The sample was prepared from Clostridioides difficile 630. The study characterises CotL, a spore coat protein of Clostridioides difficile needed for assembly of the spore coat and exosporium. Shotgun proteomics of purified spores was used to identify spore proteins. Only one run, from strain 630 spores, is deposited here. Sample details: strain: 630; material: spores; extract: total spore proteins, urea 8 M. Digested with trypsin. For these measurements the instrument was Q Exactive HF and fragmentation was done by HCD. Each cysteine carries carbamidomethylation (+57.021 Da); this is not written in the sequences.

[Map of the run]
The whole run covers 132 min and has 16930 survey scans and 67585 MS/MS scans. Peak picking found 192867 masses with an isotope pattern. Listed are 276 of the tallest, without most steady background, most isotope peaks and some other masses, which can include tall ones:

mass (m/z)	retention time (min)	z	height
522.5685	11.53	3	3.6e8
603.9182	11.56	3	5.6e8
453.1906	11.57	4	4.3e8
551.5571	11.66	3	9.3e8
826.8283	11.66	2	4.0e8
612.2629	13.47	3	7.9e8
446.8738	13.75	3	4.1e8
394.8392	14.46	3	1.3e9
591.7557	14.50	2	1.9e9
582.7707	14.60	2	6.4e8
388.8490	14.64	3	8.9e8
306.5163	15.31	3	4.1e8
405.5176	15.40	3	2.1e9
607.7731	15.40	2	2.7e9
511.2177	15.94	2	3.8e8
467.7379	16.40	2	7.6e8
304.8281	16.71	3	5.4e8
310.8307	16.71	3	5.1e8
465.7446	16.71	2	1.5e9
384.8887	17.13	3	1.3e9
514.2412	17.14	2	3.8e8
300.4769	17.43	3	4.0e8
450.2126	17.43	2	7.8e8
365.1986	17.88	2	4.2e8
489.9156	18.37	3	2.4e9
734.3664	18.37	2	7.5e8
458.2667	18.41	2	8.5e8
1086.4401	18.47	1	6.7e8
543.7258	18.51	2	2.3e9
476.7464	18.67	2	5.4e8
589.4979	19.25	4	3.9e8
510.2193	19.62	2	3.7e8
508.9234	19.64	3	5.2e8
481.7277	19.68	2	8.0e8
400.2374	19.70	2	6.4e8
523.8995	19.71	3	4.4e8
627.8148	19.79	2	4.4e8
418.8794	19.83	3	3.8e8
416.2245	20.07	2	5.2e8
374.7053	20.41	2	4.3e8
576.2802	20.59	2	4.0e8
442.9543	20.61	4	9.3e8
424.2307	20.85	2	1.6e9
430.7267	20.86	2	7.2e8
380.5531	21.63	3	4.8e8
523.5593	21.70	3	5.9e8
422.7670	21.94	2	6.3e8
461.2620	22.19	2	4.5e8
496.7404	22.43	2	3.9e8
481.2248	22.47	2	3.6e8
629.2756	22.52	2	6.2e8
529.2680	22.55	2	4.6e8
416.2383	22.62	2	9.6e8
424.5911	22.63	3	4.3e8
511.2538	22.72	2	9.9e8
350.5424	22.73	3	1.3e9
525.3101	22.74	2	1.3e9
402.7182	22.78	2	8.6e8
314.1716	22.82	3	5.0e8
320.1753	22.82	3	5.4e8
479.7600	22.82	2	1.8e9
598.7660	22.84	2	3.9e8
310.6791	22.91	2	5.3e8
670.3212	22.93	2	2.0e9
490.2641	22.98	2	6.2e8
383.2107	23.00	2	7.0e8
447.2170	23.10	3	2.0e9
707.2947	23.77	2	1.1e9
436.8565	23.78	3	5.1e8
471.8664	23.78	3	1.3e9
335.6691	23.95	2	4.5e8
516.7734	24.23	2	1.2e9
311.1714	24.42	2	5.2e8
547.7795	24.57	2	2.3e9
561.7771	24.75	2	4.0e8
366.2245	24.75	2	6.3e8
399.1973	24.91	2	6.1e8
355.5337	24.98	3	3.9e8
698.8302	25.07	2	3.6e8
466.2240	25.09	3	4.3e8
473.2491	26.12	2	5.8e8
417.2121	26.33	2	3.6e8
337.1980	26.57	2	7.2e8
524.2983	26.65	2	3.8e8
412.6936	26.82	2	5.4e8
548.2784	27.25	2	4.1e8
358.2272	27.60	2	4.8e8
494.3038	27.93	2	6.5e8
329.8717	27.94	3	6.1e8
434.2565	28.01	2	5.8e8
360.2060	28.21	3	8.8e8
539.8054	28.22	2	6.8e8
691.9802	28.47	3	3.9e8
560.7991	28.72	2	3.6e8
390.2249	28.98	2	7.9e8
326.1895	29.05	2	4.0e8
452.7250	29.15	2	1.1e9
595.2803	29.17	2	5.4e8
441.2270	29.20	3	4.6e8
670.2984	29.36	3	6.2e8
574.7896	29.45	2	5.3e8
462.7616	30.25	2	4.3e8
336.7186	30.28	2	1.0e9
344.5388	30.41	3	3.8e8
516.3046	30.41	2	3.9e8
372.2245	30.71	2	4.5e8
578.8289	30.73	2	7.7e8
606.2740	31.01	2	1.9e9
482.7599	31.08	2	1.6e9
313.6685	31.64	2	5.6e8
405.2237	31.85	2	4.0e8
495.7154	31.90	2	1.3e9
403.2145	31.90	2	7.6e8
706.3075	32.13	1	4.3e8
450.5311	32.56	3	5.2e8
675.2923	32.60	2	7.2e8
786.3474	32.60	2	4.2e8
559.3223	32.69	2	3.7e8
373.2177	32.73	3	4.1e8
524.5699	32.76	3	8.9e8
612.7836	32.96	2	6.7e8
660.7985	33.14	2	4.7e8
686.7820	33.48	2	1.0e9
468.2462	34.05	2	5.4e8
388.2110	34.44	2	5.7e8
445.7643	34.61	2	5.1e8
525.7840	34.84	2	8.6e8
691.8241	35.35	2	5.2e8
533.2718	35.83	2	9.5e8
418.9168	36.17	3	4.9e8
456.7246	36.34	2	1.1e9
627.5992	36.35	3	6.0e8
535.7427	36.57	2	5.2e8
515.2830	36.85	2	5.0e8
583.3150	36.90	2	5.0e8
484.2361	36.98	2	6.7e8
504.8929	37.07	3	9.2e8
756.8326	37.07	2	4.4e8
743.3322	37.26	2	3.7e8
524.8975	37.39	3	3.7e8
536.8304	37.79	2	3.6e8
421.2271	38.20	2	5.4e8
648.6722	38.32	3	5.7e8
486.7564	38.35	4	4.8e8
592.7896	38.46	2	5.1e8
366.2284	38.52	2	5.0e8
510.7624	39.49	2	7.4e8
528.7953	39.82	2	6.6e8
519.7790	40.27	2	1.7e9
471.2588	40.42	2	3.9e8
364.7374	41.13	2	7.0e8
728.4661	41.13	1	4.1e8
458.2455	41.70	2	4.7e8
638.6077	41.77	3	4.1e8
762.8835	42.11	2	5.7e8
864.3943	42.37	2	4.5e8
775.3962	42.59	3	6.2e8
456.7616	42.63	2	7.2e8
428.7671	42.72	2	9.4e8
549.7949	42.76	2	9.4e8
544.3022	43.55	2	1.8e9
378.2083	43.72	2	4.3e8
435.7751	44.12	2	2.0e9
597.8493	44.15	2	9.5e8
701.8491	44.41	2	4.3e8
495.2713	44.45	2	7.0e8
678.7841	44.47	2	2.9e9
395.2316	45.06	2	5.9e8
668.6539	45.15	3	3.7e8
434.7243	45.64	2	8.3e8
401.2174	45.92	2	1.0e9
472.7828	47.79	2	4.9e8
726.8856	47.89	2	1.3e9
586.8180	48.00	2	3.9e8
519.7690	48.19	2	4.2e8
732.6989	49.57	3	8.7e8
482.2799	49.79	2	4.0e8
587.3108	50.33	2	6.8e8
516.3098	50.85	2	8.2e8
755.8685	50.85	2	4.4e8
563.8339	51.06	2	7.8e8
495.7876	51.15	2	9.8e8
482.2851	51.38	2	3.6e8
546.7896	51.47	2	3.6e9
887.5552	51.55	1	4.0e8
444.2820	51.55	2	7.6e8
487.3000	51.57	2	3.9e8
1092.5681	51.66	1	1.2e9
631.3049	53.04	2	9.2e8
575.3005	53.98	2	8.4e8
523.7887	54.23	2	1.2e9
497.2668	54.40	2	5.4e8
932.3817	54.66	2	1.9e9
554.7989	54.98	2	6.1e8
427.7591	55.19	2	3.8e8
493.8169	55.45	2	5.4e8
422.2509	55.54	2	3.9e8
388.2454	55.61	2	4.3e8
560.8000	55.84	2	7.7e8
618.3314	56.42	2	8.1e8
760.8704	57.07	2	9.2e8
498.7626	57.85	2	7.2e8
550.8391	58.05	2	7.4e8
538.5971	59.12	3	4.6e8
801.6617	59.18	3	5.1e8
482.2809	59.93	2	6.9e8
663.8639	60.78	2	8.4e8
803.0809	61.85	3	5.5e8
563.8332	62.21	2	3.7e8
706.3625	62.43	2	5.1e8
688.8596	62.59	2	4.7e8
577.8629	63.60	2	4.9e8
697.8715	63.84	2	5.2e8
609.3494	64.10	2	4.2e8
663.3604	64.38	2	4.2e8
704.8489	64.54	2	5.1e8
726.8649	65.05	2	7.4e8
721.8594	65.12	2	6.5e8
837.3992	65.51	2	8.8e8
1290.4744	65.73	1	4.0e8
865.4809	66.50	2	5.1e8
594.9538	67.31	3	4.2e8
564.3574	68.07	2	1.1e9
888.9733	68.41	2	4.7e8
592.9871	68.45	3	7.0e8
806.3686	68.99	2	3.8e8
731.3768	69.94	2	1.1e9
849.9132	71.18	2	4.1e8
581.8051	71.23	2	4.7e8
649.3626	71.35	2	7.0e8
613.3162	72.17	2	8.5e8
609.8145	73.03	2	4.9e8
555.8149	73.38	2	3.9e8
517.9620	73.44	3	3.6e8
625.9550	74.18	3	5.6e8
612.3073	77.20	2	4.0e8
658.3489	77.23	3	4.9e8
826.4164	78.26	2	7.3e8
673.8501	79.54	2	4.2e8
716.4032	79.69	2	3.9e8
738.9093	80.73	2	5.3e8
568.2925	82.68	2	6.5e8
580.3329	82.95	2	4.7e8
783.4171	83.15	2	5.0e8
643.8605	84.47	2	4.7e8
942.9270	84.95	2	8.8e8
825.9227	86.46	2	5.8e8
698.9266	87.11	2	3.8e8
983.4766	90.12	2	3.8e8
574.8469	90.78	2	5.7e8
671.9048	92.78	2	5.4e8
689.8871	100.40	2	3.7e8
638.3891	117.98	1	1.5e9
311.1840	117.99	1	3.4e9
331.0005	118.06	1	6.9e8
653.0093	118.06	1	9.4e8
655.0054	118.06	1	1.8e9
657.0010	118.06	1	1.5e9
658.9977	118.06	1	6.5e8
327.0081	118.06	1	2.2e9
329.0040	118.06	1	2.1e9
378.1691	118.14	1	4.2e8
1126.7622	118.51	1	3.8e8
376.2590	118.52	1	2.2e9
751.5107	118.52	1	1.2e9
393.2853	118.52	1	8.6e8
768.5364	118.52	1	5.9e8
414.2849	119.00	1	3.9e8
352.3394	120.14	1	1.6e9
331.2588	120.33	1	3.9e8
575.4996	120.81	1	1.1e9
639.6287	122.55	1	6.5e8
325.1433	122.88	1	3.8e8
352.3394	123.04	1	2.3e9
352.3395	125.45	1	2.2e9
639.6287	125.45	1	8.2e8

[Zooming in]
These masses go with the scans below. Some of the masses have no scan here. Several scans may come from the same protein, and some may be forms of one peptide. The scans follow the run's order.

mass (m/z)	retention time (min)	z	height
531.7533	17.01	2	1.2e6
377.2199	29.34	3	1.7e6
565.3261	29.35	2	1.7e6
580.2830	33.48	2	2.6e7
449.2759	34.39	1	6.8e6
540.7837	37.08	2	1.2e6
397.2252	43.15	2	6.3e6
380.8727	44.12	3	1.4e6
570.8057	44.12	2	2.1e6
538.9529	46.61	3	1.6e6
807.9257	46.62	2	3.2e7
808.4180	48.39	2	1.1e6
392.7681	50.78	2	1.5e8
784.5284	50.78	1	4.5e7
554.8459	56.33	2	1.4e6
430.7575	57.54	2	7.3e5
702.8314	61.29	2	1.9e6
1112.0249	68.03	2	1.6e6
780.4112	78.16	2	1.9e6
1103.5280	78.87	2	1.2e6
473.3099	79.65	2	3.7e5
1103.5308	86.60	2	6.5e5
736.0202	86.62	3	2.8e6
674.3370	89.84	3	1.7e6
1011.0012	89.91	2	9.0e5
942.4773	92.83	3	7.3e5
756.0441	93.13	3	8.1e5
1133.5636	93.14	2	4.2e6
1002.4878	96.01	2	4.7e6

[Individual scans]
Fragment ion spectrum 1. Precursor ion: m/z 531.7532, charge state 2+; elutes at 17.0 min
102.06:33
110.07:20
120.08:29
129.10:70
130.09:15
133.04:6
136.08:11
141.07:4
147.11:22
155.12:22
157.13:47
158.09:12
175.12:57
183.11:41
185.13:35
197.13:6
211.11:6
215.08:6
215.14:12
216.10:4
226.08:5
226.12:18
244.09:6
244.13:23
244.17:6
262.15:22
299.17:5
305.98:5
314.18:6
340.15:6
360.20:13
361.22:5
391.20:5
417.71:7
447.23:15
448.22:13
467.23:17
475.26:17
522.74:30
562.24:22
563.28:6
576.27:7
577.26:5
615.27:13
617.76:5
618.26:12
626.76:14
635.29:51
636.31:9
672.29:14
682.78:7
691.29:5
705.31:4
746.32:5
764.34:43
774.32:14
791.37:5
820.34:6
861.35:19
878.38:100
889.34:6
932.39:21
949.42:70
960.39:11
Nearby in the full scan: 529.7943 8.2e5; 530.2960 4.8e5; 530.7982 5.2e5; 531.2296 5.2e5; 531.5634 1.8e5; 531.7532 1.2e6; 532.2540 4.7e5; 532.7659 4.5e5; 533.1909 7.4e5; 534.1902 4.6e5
Peak assignments: y1 at 175.12, y2 at 262.15, y3 at 361.22, y4 at 475.26, y5 at 635.29, y6 at 764.34, y7 at 878.38, y8 at 949.42, b2 at 185.13, b3 at 299.17, y1-NH3 at 158.09, y5-NH3 at 618.26, y6-H2O at 746.32, y7-NH3 at 861.35, y8-NH3 at 932.39, a2 at 157.13, internal NE-CO at 216.10, internal NE-H2O at 226.08, internal NE at 244.09, imm(E) at 102.06, imm(C(cam)) at 133.04
What it could be:
1. IANECNVSR (near certain, 99%)

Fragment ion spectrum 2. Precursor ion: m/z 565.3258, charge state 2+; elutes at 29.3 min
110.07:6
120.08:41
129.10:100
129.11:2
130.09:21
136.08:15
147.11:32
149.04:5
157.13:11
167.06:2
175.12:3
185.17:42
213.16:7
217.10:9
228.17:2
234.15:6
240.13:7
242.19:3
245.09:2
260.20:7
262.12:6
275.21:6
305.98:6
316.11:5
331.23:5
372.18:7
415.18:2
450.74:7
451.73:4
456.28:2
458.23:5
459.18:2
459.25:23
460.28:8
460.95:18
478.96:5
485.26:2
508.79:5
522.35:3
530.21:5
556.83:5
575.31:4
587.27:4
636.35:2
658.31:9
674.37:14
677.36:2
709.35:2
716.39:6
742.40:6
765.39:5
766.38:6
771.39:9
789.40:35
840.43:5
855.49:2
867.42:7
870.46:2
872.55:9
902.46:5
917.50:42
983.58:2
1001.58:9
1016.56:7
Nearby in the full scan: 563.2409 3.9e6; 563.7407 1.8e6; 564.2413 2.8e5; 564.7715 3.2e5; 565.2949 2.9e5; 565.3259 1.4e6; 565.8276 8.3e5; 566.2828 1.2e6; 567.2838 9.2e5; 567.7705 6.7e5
Peak assignments: y1 at 147.11, y2 at 260.20, y3 at 331.23, y4 at 460.28, y5 at 575.31, y6 at 674.37, y7 at 789.40, y8 at 917.50, y8(2+) at 459.25, y9 at 1016.56, y9(2+) at 508.79, b2 at 213.16, b4 at 456.28, b8 at 870.46, y1-H2O at 129.10, y1-NH3 at 130.09, y2-H2O at 242.19, y7-H2O at 771.39, y8-NH3(2+) at 450.74, a2 at 185.17, internal VK at 228.17, internal DEA at 316.11, internal VDEA at 415.18, internal KDVD at 458.23
What it could be:
1. IVKDVDEAIK (near certain, 99%)

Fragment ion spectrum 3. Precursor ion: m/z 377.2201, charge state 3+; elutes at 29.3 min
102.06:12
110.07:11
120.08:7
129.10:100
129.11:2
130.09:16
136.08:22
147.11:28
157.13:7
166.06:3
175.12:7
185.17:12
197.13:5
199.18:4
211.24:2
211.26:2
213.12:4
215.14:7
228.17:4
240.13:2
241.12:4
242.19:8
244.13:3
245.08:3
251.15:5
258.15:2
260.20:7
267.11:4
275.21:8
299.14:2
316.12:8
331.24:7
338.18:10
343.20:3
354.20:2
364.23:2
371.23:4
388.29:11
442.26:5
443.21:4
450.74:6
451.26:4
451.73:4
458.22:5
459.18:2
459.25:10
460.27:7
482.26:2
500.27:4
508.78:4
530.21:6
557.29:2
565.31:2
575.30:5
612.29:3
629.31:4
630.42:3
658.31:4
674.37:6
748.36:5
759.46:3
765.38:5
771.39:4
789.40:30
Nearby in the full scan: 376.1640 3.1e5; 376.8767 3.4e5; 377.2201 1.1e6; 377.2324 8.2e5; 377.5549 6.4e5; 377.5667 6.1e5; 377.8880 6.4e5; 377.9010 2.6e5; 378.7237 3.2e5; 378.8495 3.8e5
The same neutral mass as scan 2, in a different charge state and at about the same time. Shared peaks include that scan's y2, y3, y4, y5, y6, y7, y8(2+) and y9(2+).
Peak assignments: y1 at 147.11, y2 at 260.20, y3 at 331.24, y4 at 460.27, y5 at 575.30, y6 at 674.37, y7 at 789.40, y8(2+) at 459.25, y9(2+) at 508.78, y1-H2O at 129.10, y1-NH3 at 130.09, y2-H2O at 242.19, y4-H2O at 442.26, y5-H2O at 557.29, y7-H2O at 771.39, y8-NH3(2+) at 450.74, y9-NH3(2+) at 500.27, a2 at 185.17, internal DEA at 316.12, internal VKD at 343.20, internal KDVD at 458.22, imm(E) at 102.06
What it could be:
1. IVKDVDEAIK (near certain, 99%)

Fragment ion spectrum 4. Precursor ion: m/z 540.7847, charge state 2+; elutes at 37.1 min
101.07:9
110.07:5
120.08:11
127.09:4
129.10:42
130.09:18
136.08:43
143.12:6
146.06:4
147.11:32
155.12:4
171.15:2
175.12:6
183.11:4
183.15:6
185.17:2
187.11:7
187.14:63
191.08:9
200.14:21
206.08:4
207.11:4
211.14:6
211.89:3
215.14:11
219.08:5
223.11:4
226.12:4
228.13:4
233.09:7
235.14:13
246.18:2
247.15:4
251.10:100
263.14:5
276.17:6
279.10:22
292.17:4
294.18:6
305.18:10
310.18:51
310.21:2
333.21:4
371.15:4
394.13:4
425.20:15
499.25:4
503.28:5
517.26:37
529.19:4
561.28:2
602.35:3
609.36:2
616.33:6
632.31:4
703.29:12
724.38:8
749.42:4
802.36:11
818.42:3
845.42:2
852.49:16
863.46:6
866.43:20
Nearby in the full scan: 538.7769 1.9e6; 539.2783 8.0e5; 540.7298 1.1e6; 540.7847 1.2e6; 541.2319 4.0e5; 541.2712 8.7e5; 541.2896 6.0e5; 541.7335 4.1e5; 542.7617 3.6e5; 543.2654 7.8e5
Peak assignments: y1 at 147.11, y3 at 305.18, y5 at 517.26, y6 at 616.33, y8 at 866.43, b2 at 215.14, y1-H2O at 129.10, y1-NH3 at 130.09, y5-H2O at 499.25, y8-NH3(2+) at 425.20, a2 at 187.14, internal PDGT at 371.15, imm(Y) at 136.08
What it could be:
1. TISYVPDGTK (toss-up, 55%)
2. none of these (toss-up, 45%)
Probable co-eluting peptide: NIKDLYSVK (2+), giving b2 at 228.13, y2 at 246.18, y3 at 333.21, y5 at 609.36, y6 at 724.38, y7 at 852.49

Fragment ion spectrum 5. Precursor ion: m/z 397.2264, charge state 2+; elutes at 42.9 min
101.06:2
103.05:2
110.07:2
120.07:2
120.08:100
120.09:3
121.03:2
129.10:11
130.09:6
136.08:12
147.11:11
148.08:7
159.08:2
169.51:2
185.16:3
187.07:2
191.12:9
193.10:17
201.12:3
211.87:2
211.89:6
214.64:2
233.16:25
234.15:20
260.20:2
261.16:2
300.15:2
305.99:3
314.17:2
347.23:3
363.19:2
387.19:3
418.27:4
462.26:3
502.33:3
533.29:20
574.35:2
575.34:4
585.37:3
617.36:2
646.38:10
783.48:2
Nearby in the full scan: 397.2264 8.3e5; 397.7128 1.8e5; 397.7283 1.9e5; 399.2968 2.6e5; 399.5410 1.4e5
Peak assignments: y1 at 147.11, y4 at 418.27, y5 at 533.29, y6 at 646.38, b2 at 261.16, y1-H2O at 129.10, y1-NH3 at 130.09, y4-NH3(2+) at 201.12, a2 at 233.16, internal TG at 159.08, internal DITG at 387.19, imm(F) at 120.08
What it could be:
1. FLDITGK (likely, 65%)
2. none of these (long shot, 35%)

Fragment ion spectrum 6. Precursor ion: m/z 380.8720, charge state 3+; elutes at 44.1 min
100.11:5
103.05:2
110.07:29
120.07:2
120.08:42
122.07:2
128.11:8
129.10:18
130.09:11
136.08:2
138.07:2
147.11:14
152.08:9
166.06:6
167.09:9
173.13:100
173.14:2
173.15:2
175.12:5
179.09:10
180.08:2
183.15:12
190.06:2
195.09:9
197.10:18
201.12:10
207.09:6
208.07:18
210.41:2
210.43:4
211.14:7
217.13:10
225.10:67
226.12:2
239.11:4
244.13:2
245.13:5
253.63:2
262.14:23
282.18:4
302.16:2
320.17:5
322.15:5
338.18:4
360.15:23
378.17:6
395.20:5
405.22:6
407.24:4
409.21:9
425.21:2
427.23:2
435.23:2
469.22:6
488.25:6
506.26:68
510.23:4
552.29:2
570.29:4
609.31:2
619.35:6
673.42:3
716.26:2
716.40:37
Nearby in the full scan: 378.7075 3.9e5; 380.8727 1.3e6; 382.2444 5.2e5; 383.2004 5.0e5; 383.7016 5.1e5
Peak assignments: y1 at 147.11, y2 at 262.14, y3 at 409.21, y4 at 506.26, y4(2+) at 253.63, y5 at 619.35, y6 at 716.40, y7(2+) at 427.23, b2 at 201.12, b4 at 425.21, y1-H2O at 129.10, y1-NH3 at 130.09, y2-H2O at 244.13, y4-H2O at 488.25, a2 at 173.13, internal PL-CO at 183.15, internal SH-CO at 197.10, internal SH-H2O at 207.09, internal PL at 211.14, internal PF-CO at 217.13, internal SH at 225.10, internal PF at 245.13, internal LSH-H2O at 320.17, internal SHP at 322.15, internal LSH at 338.18, internal PFD at 360.15, internal LSHP at 435.23, internal PLPFD at 570.29, imm(H) at 110.07, imm(F) at 120.08
What it could be:
1. SLSHPLPFDK (near certain, 99%)

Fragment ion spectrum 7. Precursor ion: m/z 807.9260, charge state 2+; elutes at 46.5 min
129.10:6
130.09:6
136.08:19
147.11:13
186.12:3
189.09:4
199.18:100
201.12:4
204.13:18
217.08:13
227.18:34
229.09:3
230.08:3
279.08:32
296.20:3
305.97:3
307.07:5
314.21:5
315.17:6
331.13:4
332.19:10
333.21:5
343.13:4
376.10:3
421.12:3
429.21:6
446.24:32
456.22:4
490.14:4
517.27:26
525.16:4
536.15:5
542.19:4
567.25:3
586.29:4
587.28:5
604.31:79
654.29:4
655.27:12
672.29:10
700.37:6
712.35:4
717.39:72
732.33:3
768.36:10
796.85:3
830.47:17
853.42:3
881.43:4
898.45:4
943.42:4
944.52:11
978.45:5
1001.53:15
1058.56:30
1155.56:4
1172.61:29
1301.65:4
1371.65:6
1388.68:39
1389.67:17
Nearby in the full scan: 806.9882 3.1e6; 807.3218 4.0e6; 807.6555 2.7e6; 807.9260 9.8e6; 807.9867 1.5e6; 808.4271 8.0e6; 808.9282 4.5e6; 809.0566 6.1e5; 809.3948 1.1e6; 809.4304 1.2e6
Peak assignments: y1 at 147.11, y2 at 204.13, y3 at 332.19, y4 at 446.24, y5 at 517.27, y6 at 604.31, y7 at 717.39, y8 at 830.47, y9 at 944.52, y10 at 1001.53, y11 at 1058.56, y12 at 1172.61, y13 at 1301.65, y14 at 1388.68, b2 at 227.18, b3 at 314.21, y1-H2O at 129.10, y1-NH3 at 130.09, y2-H2O at 186.12, y3-NH3 at 315.17, y4-NH3 at 429.21, y6-H2O at 586.29, y6-NH3 at 587.28, y7-NH3 at 700.37, y12-NH3 at 1155.56, y14-NH3 at 1371.65, b3-H2O at 296.20, b8-NH3 at 768.36, b9-NH3 at 881.43, a2 at 199.18, internal SE-CO at 189.09, internal IS at 201.12, internal SE at 217.08, internal NGG at 229.09, internal SEN at 331.13
What it could be:
1. IISENGGNILSANQGK (near certain, 99%)

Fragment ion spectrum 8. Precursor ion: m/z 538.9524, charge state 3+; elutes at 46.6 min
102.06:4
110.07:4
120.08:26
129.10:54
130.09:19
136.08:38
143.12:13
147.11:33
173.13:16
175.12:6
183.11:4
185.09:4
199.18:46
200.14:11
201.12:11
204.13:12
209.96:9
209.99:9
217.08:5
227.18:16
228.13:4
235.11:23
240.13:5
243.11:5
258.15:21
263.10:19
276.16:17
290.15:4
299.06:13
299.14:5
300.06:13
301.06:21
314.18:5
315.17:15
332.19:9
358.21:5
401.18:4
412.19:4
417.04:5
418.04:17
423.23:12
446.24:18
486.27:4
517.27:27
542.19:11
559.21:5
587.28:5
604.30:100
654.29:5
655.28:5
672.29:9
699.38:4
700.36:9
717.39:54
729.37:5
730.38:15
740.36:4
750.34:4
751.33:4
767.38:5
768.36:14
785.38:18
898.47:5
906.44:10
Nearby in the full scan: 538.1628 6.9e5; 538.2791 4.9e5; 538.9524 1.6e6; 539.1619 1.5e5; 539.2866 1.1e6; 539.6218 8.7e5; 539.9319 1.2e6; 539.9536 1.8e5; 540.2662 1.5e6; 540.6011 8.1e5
The same neutral mass as scan 7, in a different charge state and at about the same time. Shared peaks include that scan's b2, y1, y2, y3, y4, y5, y6 and y7.
Peak assignments: y1 at 147.11, y2 at 204.13, y3 at 332.19, y4 at 446.24, y5 at 517.27, y6 at 604.30, y7 at 717.39, b2 at 227.18, b8 at 785.38, b9 at 898.47, y1-H2O at 129.10, y1-NH3 at 130.09, y3-NH3 at 315.17, y6-NH3 at 587.28, y7-H2O at 699.38, y7-NH3 at 700.36, b8-H2O at 767.38, b8-NH3 at 768.36, a2 at 199.18, internal IS-CO at 173.13, internal IS-H2O at 183.11, internal NI-CO at 200.14, internal IS at 201.12, internal SE at 217.08, internal NI at 228.13, internal NQ at 243.11, imm(E) at 102.06
What it could be:
1. IISENGGNILSANQGK (near certain, 99%)

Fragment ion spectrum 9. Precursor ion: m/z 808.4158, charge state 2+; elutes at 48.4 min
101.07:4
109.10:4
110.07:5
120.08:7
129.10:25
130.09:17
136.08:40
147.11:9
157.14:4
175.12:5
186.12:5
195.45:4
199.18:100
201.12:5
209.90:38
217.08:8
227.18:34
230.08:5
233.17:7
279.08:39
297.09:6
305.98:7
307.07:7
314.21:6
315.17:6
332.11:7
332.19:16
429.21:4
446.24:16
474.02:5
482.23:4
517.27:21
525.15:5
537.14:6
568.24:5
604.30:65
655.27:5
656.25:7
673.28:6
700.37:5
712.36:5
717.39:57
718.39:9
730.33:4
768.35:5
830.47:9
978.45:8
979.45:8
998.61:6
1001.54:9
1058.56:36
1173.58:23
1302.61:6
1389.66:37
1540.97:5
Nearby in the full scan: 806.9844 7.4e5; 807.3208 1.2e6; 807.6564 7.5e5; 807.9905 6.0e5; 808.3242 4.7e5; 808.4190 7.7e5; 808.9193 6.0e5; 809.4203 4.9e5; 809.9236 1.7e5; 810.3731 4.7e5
Relative to scan 7, the neutral mass is about 0.98 Da heavier. Shared peaks include that scan's y3, y4, y5, y6, y7, y8, y10 and y11. Moved by the same mass: that scan's y12 to 1173.58, y13 to 1302.61, y14 to 1389.66.
Peak assignments: y1 at 147.11, y3 at 332.19, y4 at 446.24, y5 at 517.27, y6 at 604.30, y7 at 717.39, y8 at 830.47, y10 at 1001.54, y11 at 1058.56, y12 at 1173.58, y13 at 1302.61, y14 at 1389.66, b2 at 227.18, b3 at 314.21, y1-H2O at 129.10, y1-NH3 at 130.09, y2-H2O at 186.12, y3-NH3 at 315.17, y4-NH3 at 429.21, y7-NH3 at 700.37, b8-H2O at 768.35, a2 at 199.18, internal IS at 201.12, internal SE at 217.08, internal N(deam)GG at 230.08, internal SEN(deam) at 332.11, imm(Q) at 101.07
What it could be:
1. IISEN(deam)GGNILSANQGK (near certain, 99%)

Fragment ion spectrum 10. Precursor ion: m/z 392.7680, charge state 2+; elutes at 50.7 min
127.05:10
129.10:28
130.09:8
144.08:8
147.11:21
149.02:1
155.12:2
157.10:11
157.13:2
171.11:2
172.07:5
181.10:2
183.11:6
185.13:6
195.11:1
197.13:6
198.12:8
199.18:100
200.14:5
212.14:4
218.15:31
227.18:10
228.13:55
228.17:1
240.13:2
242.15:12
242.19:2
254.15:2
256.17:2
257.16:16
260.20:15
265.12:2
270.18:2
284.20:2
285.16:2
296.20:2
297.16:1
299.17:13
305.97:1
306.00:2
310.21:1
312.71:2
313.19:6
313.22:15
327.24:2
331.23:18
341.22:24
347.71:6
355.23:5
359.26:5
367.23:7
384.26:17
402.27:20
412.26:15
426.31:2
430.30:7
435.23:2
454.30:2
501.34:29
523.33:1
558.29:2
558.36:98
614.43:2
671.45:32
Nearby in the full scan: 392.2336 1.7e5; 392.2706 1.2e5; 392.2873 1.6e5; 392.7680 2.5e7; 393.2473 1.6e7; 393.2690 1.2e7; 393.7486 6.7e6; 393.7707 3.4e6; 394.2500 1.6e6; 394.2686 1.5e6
Peak assignments: y1 at 147.11, y2 at 218.15, y3 at 331.23, y4 at 402.27, y5 at 501.34, y6 at 558.36, y7 at 671.45, b2 at 227.18, b3 at 284.20, b5 at 454.30, y1-H2O at 129.10, y1-NH3 at 130.09, y2-H2O at 200.14, y3-H2O at 313.22, y4-H2O at 384.26, a2 at 199.18, a5 at 426.31, internal GV at 157.10, internal AL-CO at 157.13, internal IG at 171.11, internal AL at 185.13, internal GVA at 228.13, internal ALA at 256.17, internal IGV at 270.18, internal IGVA at 341.22, internal VALA at 355.23
What it could be:
1. IIGVALAK (near certain, 99%)

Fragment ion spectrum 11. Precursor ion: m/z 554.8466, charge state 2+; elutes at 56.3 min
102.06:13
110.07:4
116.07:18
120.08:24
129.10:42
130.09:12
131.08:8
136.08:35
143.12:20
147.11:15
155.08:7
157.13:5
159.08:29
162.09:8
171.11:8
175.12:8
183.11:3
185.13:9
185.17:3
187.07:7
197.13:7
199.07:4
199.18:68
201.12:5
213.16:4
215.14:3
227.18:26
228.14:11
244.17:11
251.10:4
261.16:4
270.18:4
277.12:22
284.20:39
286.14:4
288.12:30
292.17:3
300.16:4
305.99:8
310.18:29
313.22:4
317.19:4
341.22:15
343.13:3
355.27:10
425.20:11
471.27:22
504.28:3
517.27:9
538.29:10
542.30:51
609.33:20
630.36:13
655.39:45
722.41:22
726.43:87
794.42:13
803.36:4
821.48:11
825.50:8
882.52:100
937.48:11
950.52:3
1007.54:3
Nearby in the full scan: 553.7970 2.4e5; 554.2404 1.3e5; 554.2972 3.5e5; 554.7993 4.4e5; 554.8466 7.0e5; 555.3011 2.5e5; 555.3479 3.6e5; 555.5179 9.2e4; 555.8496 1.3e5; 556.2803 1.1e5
Compared with scan 10, this peptide measures about 324.16 Da heavier. Shared peaks include that scan's b2 and b3. Shifted by that mass: that scan's y1 to 471.27 (y4 here), y2 to 542.30 (y5 here), y3 to 655.39 (y6 here), y4 to 726.43 (y7 here), y5 to 825.50 (y8 here).
Peak assignments: y1 at 175.12, y4 at 471.27, y5 at 542.30, y6 at 655.39, y7 at 726.43, y8 at 825.50, y9 at 882.52, b2 at 227.18, b3 at 284.20, a2 at 199.18, internal IG-CO at 143.12, internal AL-CO at 157.13, internal IG at 171.11, internal AL at 185.13, internal GVA at 228.14, internal IGV at 270.18, internal LAK at 313.22, internal IGVA at 341.22
What it could be:
1. IIGVALAKE(-h2o)GR (likely, 65%)
2. none of these (long shot, 35%)

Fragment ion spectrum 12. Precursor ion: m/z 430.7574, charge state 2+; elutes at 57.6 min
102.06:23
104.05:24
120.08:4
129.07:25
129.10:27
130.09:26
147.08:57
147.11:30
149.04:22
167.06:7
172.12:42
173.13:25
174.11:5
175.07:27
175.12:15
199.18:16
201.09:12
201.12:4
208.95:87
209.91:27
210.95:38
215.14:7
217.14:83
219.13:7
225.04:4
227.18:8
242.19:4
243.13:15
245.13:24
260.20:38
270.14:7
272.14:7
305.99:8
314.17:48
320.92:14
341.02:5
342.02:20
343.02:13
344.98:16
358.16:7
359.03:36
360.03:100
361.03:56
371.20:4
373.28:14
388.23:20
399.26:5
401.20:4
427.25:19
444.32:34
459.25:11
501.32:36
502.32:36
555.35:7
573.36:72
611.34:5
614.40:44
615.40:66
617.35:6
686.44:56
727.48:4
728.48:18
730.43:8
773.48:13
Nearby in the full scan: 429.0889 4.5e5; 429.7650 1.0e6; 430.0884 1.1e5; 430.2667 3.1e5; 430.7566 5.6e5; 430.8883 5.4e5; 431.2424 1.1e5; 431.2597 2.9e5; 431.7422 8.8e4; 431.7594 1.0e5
Peak assignments: y1 at 147.11, y2 at 260.20, y3 at 373.28, y4 at 444.32, y5 at 573.36, y6 at 686.44, y7 at 773.48, b2 at 175.07, y1-H2O at 129.10, y1-NH3 at 130.09, y2-H2O at 242.19, y5-H2O at 555.35, b3-H2O at 270.14, a2 at 147.08, internal IEA at 314.17, internal SIEA at 401.20, internal IEAL at 427.25, imm(E) at 102.06
What it could be:
1. SSIEALLK (near certain, 99%)

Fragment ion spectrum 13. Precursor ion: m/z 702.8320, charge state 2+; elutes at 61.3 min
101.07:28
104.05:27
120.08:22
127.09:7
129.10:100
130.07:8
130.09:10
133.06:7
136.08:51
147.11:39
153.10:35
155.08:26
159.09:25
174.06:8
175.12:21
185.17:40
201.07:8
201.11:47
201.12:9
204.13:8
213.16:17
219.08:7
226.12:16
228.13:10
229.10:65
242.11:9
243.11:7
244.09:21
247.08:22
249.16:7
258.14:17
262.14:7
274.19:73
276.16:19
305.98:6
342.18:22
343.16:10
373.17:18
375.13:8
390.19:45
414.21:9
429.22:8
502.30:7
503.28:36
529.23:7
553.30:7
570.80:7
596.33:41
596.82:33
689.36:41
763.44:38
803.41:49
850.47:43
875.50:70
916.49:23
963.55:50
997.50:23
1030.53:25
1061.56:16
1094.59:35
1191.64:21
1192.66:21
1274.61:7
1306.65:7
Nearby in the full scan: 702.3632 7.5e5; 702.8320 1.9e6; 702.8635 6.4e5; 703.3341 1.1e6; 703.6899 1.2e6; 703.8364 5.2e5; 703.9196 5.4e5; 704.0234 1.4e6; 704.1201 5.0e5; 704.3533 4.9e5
Peak assignments: y1 at 147.11, y2 at 276.16, y4 at 503.28, y5 at 689.36, y6 at 803.41, y7 at 916.49, y8 at 1030.53, b2 at 247.08, b3 at 375.13, y1-H2O at 129.10, y1-NH3 at 130.09, y2-H2O at 258.14, y3-NH3 at 373.17, y9-H2O(2+) at 570.80, a2 at 219.08, internal LNW at 414.21, imm(Q) at 101.07, imm(M) at 104.05, imm(W) at 159.09
What it could be:
1. MDQNLNWLNEK (near certain, 99%)
Probable co-eluting peptide: IVPMISPIYKDK (2+), giving b2 at 213.16, y2 at 262.14, y4 at 553.30, y6 at 763.44, y7 at 850.47, y8 at 963.55, y9 at 1094.59, y10 at 1191.64

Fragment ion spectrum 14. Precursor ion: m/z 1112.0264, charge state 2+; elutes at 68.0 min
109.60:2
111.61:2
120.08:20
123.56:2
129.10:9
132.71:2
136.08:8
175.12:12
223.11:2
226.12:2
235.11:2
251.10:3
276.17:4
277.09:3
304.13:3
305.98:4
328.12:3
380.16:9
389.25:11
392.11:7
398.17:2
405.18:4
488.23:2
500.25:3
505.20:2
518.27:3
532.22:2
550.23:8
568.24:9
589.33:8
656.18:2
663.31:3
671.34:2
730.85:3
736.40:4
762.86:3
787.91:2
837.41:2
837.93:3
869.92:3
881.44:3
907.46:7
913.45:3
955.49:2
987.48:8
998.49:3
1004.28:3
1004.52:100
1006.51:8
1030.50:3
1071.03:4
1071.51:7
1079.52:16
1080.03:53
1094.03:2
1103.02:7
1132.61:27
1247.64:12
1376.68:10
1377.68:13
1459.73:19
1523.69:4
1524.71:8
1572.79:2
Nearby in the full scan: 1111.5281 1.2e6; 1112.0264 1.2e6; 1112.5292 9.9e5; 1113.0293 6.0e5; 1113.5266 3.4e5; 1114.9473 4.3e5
Peak assignments: y1 at 175.12, y2 at 276.17, y3 at 389.25, y5 at 589.33, y6 at 736.40, y8 at 907.46, y9 at 1004.52, y10 at 1132.61, y11 at 1247.64, y12 at 1376.68, y13 at 1523.69, b2 at 251.10, b3 at 398.17, y9-NH3 at 987.48, y14-CH4SO at 1572.79, b3-H2O at 380.16, b5-H2O at 568.24, a2 at 223.11, precursor-NH3(2+) at 1103.02, internal SF at 235.11, internal M(ox)E at 277.09, internal M(ox)ED at 392.11, imm(F) at 120.08, imm(Y) at 136.08, y12+i at 1377.68
What it could be:
1. YSFSTIM(ox)EDKPGNFAELTR via the M+1 peak (near certain, 99%)

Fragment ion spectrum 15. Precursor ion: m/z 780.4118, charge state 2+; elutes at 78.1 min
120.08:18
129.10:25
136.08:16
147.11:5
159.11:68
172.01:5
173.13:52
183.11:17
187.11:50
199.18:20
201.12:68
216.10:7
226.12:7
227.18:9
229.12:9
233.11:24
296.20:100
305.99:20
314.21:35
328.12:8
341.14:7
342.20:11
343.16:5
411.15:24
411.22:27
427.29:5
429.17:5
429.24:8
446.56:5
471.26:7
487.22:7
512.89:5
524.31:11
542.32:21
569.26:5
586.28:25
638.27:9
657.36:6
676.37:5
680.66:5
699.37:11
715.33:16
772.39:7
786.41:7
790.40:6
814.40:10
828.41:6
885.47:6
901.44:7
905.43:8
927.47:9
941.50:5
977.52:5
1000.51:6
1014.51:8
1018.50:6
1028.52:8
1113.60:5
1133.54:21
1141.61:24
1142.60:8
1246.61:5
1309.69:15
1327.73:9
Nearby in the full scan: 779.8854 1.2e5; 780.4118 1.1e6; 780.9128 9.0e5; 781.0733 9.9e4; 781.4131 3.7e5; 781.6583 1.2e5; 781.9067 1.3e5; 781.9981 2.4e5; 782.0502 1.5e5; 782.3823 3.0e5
Peak assignments: y2 at 233.11, y7 at 790.40, y8 at 905.43, y9 at 1018.50, y10 at 1133.54, y11 at 1246.61, b2 at 201.12, b3 at 314.21, b4 at 427.29, b5 at 542.32, b10 at 1141.61, b12 at 1327.73, y7-H2O at 772.39, y9-H2O at 1000.51, b2-H2O at 183.11, b3-H2O at 296.20, b5-H2O at 524.31, b12-H2O at 1309.69, a2 at 173.13, internal VS-CO at 159.11, internal VS at 187.11, internal IL-CO at 199.18, internal IL at 227.18, internal LD at 229.12, internal ILD at 342.20, internal IDN at 343.16, internal SILD at 429.24, internal IDNK at 471.26
What it could be:
1. ISILDIDNKEVSVD (near certain, 99%)

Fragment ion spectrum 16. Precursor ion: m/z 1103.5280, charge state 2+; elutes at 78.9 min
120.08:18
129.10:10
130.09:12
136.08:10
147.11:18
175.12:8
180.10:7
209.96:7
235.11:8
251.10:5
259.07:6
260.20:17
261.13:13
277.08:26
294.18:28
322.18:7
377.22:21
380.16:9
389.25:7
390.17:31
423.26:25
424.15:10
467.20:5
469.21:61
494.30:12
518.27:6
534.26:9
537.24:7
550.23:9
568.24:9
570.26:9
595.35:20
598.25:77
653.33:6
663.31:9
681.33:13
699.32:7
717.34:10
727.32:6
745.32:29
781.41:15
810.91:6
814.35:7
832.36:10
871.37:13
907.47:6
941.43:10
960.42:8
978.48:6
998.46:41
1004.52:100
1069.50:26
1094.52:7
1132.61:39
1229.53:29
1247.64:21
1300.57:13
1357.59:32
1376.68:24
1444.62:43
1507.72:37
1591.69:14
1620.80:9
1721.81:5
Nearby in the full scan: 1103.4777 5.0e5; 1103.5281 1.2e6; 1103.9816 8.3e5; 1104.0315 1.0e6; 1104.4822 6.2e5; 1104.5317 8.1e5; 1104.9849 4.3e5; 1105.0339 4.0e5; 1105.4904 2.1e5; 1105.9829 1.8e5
Peak assignments: y1 at 175.12, y3 at 389.25, y8 at 907.47, y9 at 1004.52, y10 at 1132.61, y11 at 1247.64, y12 at 1376.68, y13 at 1507.72, y14 at 1620.80, y14(2+) at 810.91, y17(2+) at 978.48, b2 at 251.10, b3-H2O at 380.16, b4-H2O at 467.20, b5-H2O at 568.24, b6-H2O at 681.33, b13-NH3(2+) at 727.32, precursor-H2O(2+) at 1094.52, imm(F) at 120.08, imm(Y) at 136.08
What it could be:
1. YSFSTIMEDKPGNFAELTR (near certain, 99%)

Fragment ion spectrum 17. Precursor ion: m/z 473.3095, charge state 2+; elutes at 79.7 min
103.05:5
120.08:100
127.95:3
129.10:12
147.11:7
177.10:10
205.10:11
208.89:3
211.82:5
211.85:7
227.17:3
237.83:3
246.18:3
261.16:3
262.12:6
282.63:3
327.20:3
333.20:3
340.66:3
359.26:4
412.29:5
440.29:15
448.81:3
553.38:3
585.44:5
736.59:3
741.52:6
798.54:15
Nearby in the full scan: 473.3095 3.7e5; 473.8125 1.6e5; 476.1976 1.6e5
Peak assignments: y1 at 147.11, y2 at 246.18, y3 at 359.26, y5 at 585.44, y7 at 741.52, y8 at 798.54, b2 at 205.10, b3 at 262.12, y1-H2O at 129.10, a2 at 177.10, internal LL at 227.17, internal GGVL at 327.20, imm(F) at 120.08
What it could be:
1. FGGVLLIVK (near certain, 99%)

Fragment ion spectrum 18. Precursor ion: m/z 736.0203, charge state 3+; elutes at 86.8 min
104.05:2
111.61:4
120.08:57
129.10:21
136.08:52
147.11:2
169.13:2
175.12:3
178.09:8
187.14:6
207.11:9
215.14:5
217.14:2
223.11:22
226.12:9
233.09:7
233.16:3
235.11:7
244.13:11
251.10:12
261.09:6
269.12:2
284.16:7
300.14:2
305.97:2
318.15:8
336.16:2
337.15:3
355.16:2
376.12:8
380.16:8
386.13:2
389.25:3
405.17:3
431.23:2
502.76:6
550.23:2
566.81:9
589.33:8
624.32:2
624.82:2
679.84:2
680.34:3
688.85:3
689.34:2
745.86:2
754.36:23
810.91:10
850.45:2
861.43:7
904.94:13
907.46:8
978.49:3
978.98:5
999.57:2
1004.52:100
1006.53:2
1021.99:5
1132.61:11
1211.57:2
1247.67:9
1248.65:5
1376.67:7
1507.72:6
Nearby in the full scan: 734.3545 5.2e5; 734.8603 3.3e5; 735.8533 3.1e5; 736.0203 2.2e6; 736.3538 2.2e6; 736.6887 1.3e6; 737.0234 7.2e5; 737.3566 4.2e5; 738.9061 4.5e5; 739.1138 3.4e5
Same neutral mass as scan 16, in a different charge state, but 8 min later. Shared peaks include that scan's y3, y8, y9, y10, y12, y13, y14(2+) and y17(2+).
Peak assignments: y1 at 175.12, y3 at 389.25, y5 at 589.33, y7 at 850.45, y8 at 907.46, y9 at 1004.52, y9(2+) at 502.76, y10 at 1132.61, y10(2+) at 566.81, y11(2+) at 624.32, y12 at 1376.67, y12(2+) at 688.85, y13 at 1507.72, y13(2+) at 754.36, y14(2+) at 810.91, y15(2+) at 861.43, y16(2+) at 904.94, y17(2+) at 978.49, y18(2+) at 1021.99, b2 at 251.10, y12-H2O(2+) at 679.84, y12-NH3(2+) at 680.34, y13-NH3(2+) at 745.86, b2-H2O at 233.09, b3-H2O at 380.16, a2 at 223.11, internal TI-CO at 187.14, internal SF-CO at 207.11, internal TI at 215.14, internal SF at 235.11, internal DK at 244.13, internal ME at 261.09, internal FST-H2O at 318.15, internal FST at 336.16, internal MED at 376.12, imm(M) at 104.05, imm(F) at 120.08, imm(Y) at 136.08, y11(2+)+i at 624.82, y17(2+)+i at 978.98
What it could be:
1. YSFSTIMEDKPGNFAELTR (near certain, 99%)

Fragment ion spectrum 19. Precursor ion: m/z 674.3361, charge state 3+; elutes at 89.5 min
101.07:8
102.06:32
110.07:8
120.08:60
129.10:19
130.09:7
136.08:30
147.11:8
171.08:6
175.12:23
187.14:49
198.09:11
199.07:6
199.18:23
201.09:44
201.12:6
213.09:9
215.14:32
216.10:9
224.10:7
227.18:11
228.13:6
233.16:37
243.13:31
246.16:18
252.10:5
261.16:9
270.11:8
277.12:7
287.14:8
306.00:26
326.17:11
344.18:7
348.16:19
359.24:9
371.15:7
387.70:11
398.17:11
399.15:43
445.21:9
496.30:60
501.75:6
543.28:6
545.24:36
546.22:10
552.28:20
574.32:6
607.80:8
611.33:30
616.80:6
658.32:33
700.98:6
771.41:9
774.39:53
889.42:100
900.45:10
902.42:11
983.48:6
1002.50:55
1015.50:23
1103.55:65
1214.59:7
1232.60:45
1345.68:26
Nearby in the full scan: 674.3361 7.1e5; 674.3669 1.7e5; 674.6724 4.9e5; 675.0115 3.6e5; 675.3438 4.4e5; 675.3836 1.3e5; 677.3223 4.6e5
Peak assignments: y1 at 175.12, y2 at 246.16, y3 at 359.24, y4 at 496.30, y5 at 611.33, y6 at 774.39, y6(2+) at 387.70, y7 at 889.42, y7(2+) at 445.21, y8 at 1002.50, y8(2+) at 501.75, y9 at 1103.55, y9(2+) at 552.28, y10 at 1232.60, y10(2+) at 616.80, y11 at 1345.68, b2 at 216.10, b3 at 287.14, y9-H2O(2+) at 543.28, y10-H2O at 1214.59, y10-H2O(2+) at 607.80, b2-H2O at 198.09, b2-NH3 at 199.07, b3-NH3 at 270.11, b4-H2O at 398.17, b4-NH3 at 399.15, b5-H2O at 545.24, b5-NH3 at 546.22, b6-H2O at 658.32, b7-H2O at 771.41, b8-H2O at 900.45, a1 at 101.07, internal TI-CO at 187.14, internal IL-CO at 199.18, internal AE at 201.09, internal TI at 215.14, internal IL at 227.18, internal FI-CO at 233.16, internal LE at 243.13, internal FI at 261.16, internal EF at 277.12, internal LET-H2O at 326.17, internal LET at 344.18, internal AEF at 348.16, imm(E) at 102.06, imm(H) at 110.07, imm(F) at 120.08, imm(Y) at 136.08
What it could be:
1. QSAEFILETIDYDHIAR (near certain, 99%)

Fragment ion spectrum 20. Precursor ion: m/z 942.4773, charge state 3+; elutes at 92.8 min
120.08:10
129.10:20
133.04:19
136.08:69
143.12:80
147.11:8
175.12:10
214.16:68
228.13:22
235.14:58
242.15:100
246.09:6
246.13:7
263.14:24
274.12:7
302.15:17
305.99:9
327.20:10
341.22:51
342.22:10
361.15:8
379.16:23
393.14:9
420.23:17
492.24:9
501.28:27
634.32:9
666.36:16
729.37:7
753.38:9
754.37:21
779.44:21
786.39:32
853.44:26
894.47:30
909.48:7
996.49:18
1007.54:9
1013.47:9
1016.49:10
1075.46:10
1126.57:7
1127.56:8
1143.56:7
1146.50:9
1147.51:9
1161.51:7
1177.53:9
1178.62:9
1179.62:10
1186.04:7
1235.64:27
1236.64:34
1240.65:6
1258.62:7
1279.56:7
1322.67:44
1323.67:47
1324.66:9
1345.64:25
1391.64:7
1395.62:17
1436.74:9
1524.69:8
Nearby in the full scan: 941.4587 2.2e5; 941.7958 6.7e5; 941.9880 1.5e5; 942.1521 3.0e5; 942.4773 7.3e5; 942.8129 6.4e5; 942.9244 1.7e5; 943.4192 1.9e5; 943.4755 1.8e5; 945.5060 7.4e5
Peak assignments: y1 at 175.12, y5 at 666.36, y6 at 779.44, y7 at 894.47, y8 at 1007.54, y10 at 1179.62, y11 at 1236.64, y12 at 1323.67, y13 at 1436.74, b2 at 263.14, b9 at 1016.49, y24-NH3(2+) at 1322.67, b14-NH3(2+) at 786.39, a2 at 235.14, internal NTLY at 492.24, imm(C(cam)) at 133.04, imm(Y) at 136.08
What it could be:
1. YVPAKDENVVCIISGGN(deam)IDINTLYR via the M+1 peak (toss-up, 50%)
2. YVPAKDEN(deam)VVCIISGGNIDINTLYR via the M+1 peak (long shot, 25%)
3. YVPAKDENVVCIISGGNIDINTLYR via the M+2 peak (long shot, 15%)
The extra dalton could be deamidation or an isotope peak.

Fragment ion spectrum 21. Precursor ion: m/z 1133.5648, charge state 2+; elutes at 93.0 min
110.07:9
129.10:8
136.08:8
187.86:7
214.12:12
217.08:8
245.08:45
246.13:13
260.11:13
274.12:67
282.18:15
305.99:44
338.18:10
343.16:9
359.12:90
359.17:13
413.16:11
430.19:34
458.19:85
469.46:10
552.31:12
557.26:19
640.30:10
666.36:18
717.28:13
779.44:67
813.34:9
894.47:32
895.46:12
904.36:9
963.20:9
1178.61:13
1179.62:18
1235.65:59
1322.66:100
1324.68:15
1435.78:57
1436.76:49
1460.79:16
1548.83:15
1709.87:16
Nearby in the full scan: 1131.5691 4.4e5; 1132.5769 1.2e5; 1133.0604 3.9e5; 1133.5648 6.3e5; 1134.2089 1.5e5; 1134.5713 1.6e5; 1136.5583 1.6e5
Peak assignments: y2 at 338.18, y4 at 552.31, y5 at 666.36, y6 at 779.44, y7 at 894.47, y10 at 1178.61, y11 at 1235.65, y12 at 1322.66, y13 at 1435.78, y14 at 1548.83, b2 at 245.08, b3 at 359.12, b4 at 458.19, b5 at 557.26, b6 at 717.28, y16-H2O(2+) at 895.46, b7-NH3 at 813.34, a2 at 217.08, a4 at 430.19, internal NV at 214.12, internal CI-CO at 246.13, internal VC at 260.11, internal CI at 274.12, internal ENV at 343.16, imm(Y) at 136.08, y10+i at 1179.62
What it could be:
1. DENVVCIISGGNIDINTLYR via the M+1 peak (near certain, 99%)

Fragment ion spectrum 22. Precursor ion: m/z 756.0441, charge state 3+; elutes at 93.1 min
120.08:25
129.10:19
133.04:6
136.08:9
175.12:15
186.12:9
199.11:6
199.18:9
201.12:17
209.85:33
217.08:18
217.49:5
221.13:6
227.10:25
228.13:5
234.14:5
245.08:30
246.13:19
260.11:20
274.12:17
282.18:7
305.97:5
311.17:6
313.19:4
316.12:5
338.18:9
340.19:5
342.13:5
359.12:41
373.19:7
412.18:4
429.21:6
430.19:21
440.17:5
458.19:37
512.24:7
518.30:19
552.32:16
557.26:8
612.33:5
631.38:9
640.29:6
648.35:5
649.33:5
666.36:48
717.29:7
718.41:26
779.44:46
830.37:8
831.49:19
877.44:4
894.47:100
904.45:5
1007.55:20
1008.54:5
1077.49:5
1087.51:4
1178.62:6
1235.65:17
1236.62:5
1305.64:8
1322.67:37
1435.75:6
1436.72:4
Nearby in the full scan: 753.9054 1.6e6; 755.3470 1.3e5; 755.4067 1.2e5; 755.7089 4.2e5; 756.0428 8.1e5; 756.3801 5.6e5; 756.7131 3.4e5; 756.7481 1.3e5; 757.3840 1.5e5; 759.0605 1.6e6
Peak assignments: y1 at 175.12, y2 at 338.18, y4 at 552.32, y5 at 666.36, y6 at 779.44, y7 at 894.47, y8 at 1007.55, y10 at 1178.62, y11 at 1235.65, y12 at 1322.67, y13 at 1435.75, b2 at 245.08, b3 at 359.12, b4 at 458.19, b5 at 557.26, b6 at 717.29, b7 at 830.37, b10 at 1087.51, y5-H2O at 648.35, y5-NH3 at 649.33, y7-NH3 at 877.44, y12-NH3 at 1305.64, a2 at 217.08, a4 at 430.19, internal IS at 201.12, internal NI at 228.13, internal CI-CO at 246.13, internal VC at 260.11, internal CI at 274.12, internal NVV at 313.19, internal SGGN at 316.12, internal VCI at 373.19, imm(C(cam)) at 133.04, imm(Y) at 136.08
What it could be:
1. DENVVCIISGGNIDINTLYR via the M+1 peak (near certain, 99%)

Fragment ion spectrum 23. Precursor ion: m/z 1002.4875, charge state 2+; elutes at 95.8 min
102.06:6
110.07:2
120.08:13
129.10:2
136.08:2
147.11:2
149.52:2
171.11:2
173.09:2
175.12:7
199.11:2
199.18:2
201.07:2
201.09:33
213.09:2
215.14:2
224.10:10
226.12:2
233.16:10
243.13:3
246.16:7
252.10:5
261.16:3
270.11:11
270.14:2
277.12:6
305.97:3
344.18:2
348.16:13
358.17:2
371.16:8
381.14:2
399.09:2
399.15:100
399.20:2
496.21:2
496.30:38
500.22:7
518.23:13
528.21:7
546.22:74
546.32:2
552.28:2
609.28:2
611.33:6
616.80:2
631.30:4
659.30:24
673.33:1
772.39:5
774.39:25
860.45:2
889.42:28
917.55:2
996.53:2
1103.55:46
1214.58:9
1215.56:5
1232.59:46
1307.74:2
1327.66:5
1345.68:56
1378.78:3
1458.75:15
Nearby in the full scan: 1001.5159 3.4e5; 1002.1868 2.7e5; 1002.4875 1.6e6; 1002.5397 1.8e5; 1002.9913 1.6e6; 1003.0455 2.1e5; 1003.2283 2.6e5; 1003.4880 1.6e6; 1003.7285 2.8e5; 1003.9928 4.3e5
Relative to scan 19, this peptide measures about 17.03 Da lighter. Shared peaks include scan 19's y5, y6, y7, y9, y9(2+), y10, y10(2+) and y11. Moved by the same mass: that scan's b3 to 270.11.
Peak assignments: y1 at 175.12, y2 at 246.16, y4 at 496.30, y5 at 611.33, y6 at 774.39, y7 at 889.42, y9 at 1103.55, y9(2+) at 552.28, y10 at 1232.59, y10(2+) at 616.80, y11 at 1345.68, y11(2+) at 673.33, y12 at 1458.75, b3 at 270.11, b4 at 399.15, b5 at 546.22, b6 at 659.30, b7 at 772.39, y10-H2O at 1214.58, y10-NH3 at 1215.56, y11-H2O at 1327.66, b3-H2O at 252.10, b4-H2O at 381.14, b5-H2O at 528.21, a4 at 371.16, a5 at 518.23, a6 at 631.30, internal AE-CO at 173.09, internal AE at 201.09, internal TI at 215.14, internal FI-CO at 233.16, internal LE at 243.13, internal FI at 261.16, internal EF at 277.12, internal LET at 344.18, internal AEF at 348.16, imm(E) at 102.06, imm(H) at 110.07, imm(F) at 120.08, imm(Y) at 136.08
What it could be:
1. (pyro)-QSAEFILETIDYDHIAR (near certain, 99%)

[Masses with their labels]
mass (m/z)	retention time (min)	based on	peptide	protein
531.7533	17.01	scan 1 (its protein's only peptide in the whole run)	IANECNVSR	Transcriptional regulator, RpiR family (Q188Q7) (rests on one peptide)
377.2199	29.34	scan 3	IVKDVDEAIK	LUD domain-containing protein (Q188D0)
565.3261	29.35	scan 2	IVKDVDEAIK	LUD domain-containing protein (Q188D0)
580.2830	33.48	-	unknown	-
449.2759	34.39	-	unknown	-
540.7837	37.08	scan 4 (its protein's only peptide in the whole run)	TISYVPDGTK (uncertain)	Diguanylate kinase signaling protein (Q18B48), if the peptide is right (rests on one peptide)
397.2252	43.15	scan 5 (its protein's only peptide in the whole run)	FLDITGK (uncertain)	Uncharacterized protein (A0AB74R4B9), if the peptide is right (rests on one peptide)
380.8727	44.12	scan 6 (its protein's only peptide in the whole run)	SLSHPLPFDK	Transglutaminase-like domain-containing protein (Q184N0) (rests on one peptide)
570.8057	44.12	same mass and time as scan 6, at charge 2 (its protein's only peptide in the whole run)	SLSHPLPFDK	Transglutaminase-like domain-containing protein (Q184N0) (rests on one peptide)
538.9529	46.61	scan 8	IISENGGNILSANQGK	tdcB
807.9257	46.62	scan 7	IISENGGNILSANQGK	tdcB
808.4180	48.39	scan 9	IISEN(deam)GGNILSANQGK	tdcB
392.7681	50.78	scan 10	IIGVALAK	tdcB
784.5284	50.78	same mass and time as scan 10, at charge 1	IIGVALAK	tdcB
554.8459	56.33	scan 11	IIGVALAKE(-h2o)GR (uncertain)	tdcB, if the peptide is right
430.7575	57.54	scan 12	SSIEALLK	tRNA-binding protein (Q181X8)
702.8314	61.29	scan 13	MDQNLNWLNEK	LUD domain-containing protein (Q188D0)
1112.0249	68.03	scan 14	YSFSTIM(ox)EDKPGNFAELTR via the M+1 peak	tdcB
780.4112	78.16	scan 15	ISILDIDNKEVSVD	tRNA-binding protein (Q181X8)
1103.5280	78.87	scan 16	YSFSTIMEDKPGNFAELTR	tdcB
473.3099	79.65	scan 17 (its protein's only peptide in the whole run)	FGGVLLIVK	Glyoxalase (Q187Q5) (rests on one peptide)
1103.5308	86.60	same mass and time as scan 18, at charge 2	YSFSTIMEDKPGNFAELTR	tdcB
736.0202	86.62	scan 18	YSFSTIMEDKPGNFAELTR	tdcB
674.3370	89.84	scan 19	QSAEFILETIDYDHIAR	tdcB
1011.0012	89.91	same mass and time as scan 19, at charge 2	QSAEFILETIDYDHIAR	tdcB
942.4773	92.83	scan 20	YVPAKDENVVCIISGGN(deam)IDINTLYR via the M+1 peak (uncertain)	tdcB
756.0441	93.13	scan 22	DENVVCIISGGNIDINTLYR via the M+1 peak	tdcB
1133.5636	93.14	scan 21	DENVVCIISGGNIDINTLYR via the M+1 peak	tdcB
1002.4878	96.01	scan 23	(pyro)-QSAEFILETIDYDHIAR	tdcB

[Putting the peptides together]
- Scans 2, 3 and 13: 2 peptides of LUD domain-containing protein (CD630_20610, Q188D0). These scans cover residues 1-11 and 141-150 of its 212 residues.
- Scans 7, 8, 9, 10, 14, 16, 18, 19, 20, 21, 22 and 23: 6 peptides of L-threonine dehydratase catabolic TdcB (tdcB, Q182J9). These scans cover residues 293-325, 330-364 and 374-390 of its 405 residues. Scan 11 may belong here too.
- Scans 12 and 15: 2 peptides of tRNA-binding protein (CD630_23920, Q181X8). These scans cover residues 80-87 and 221-234 of its 234 residues.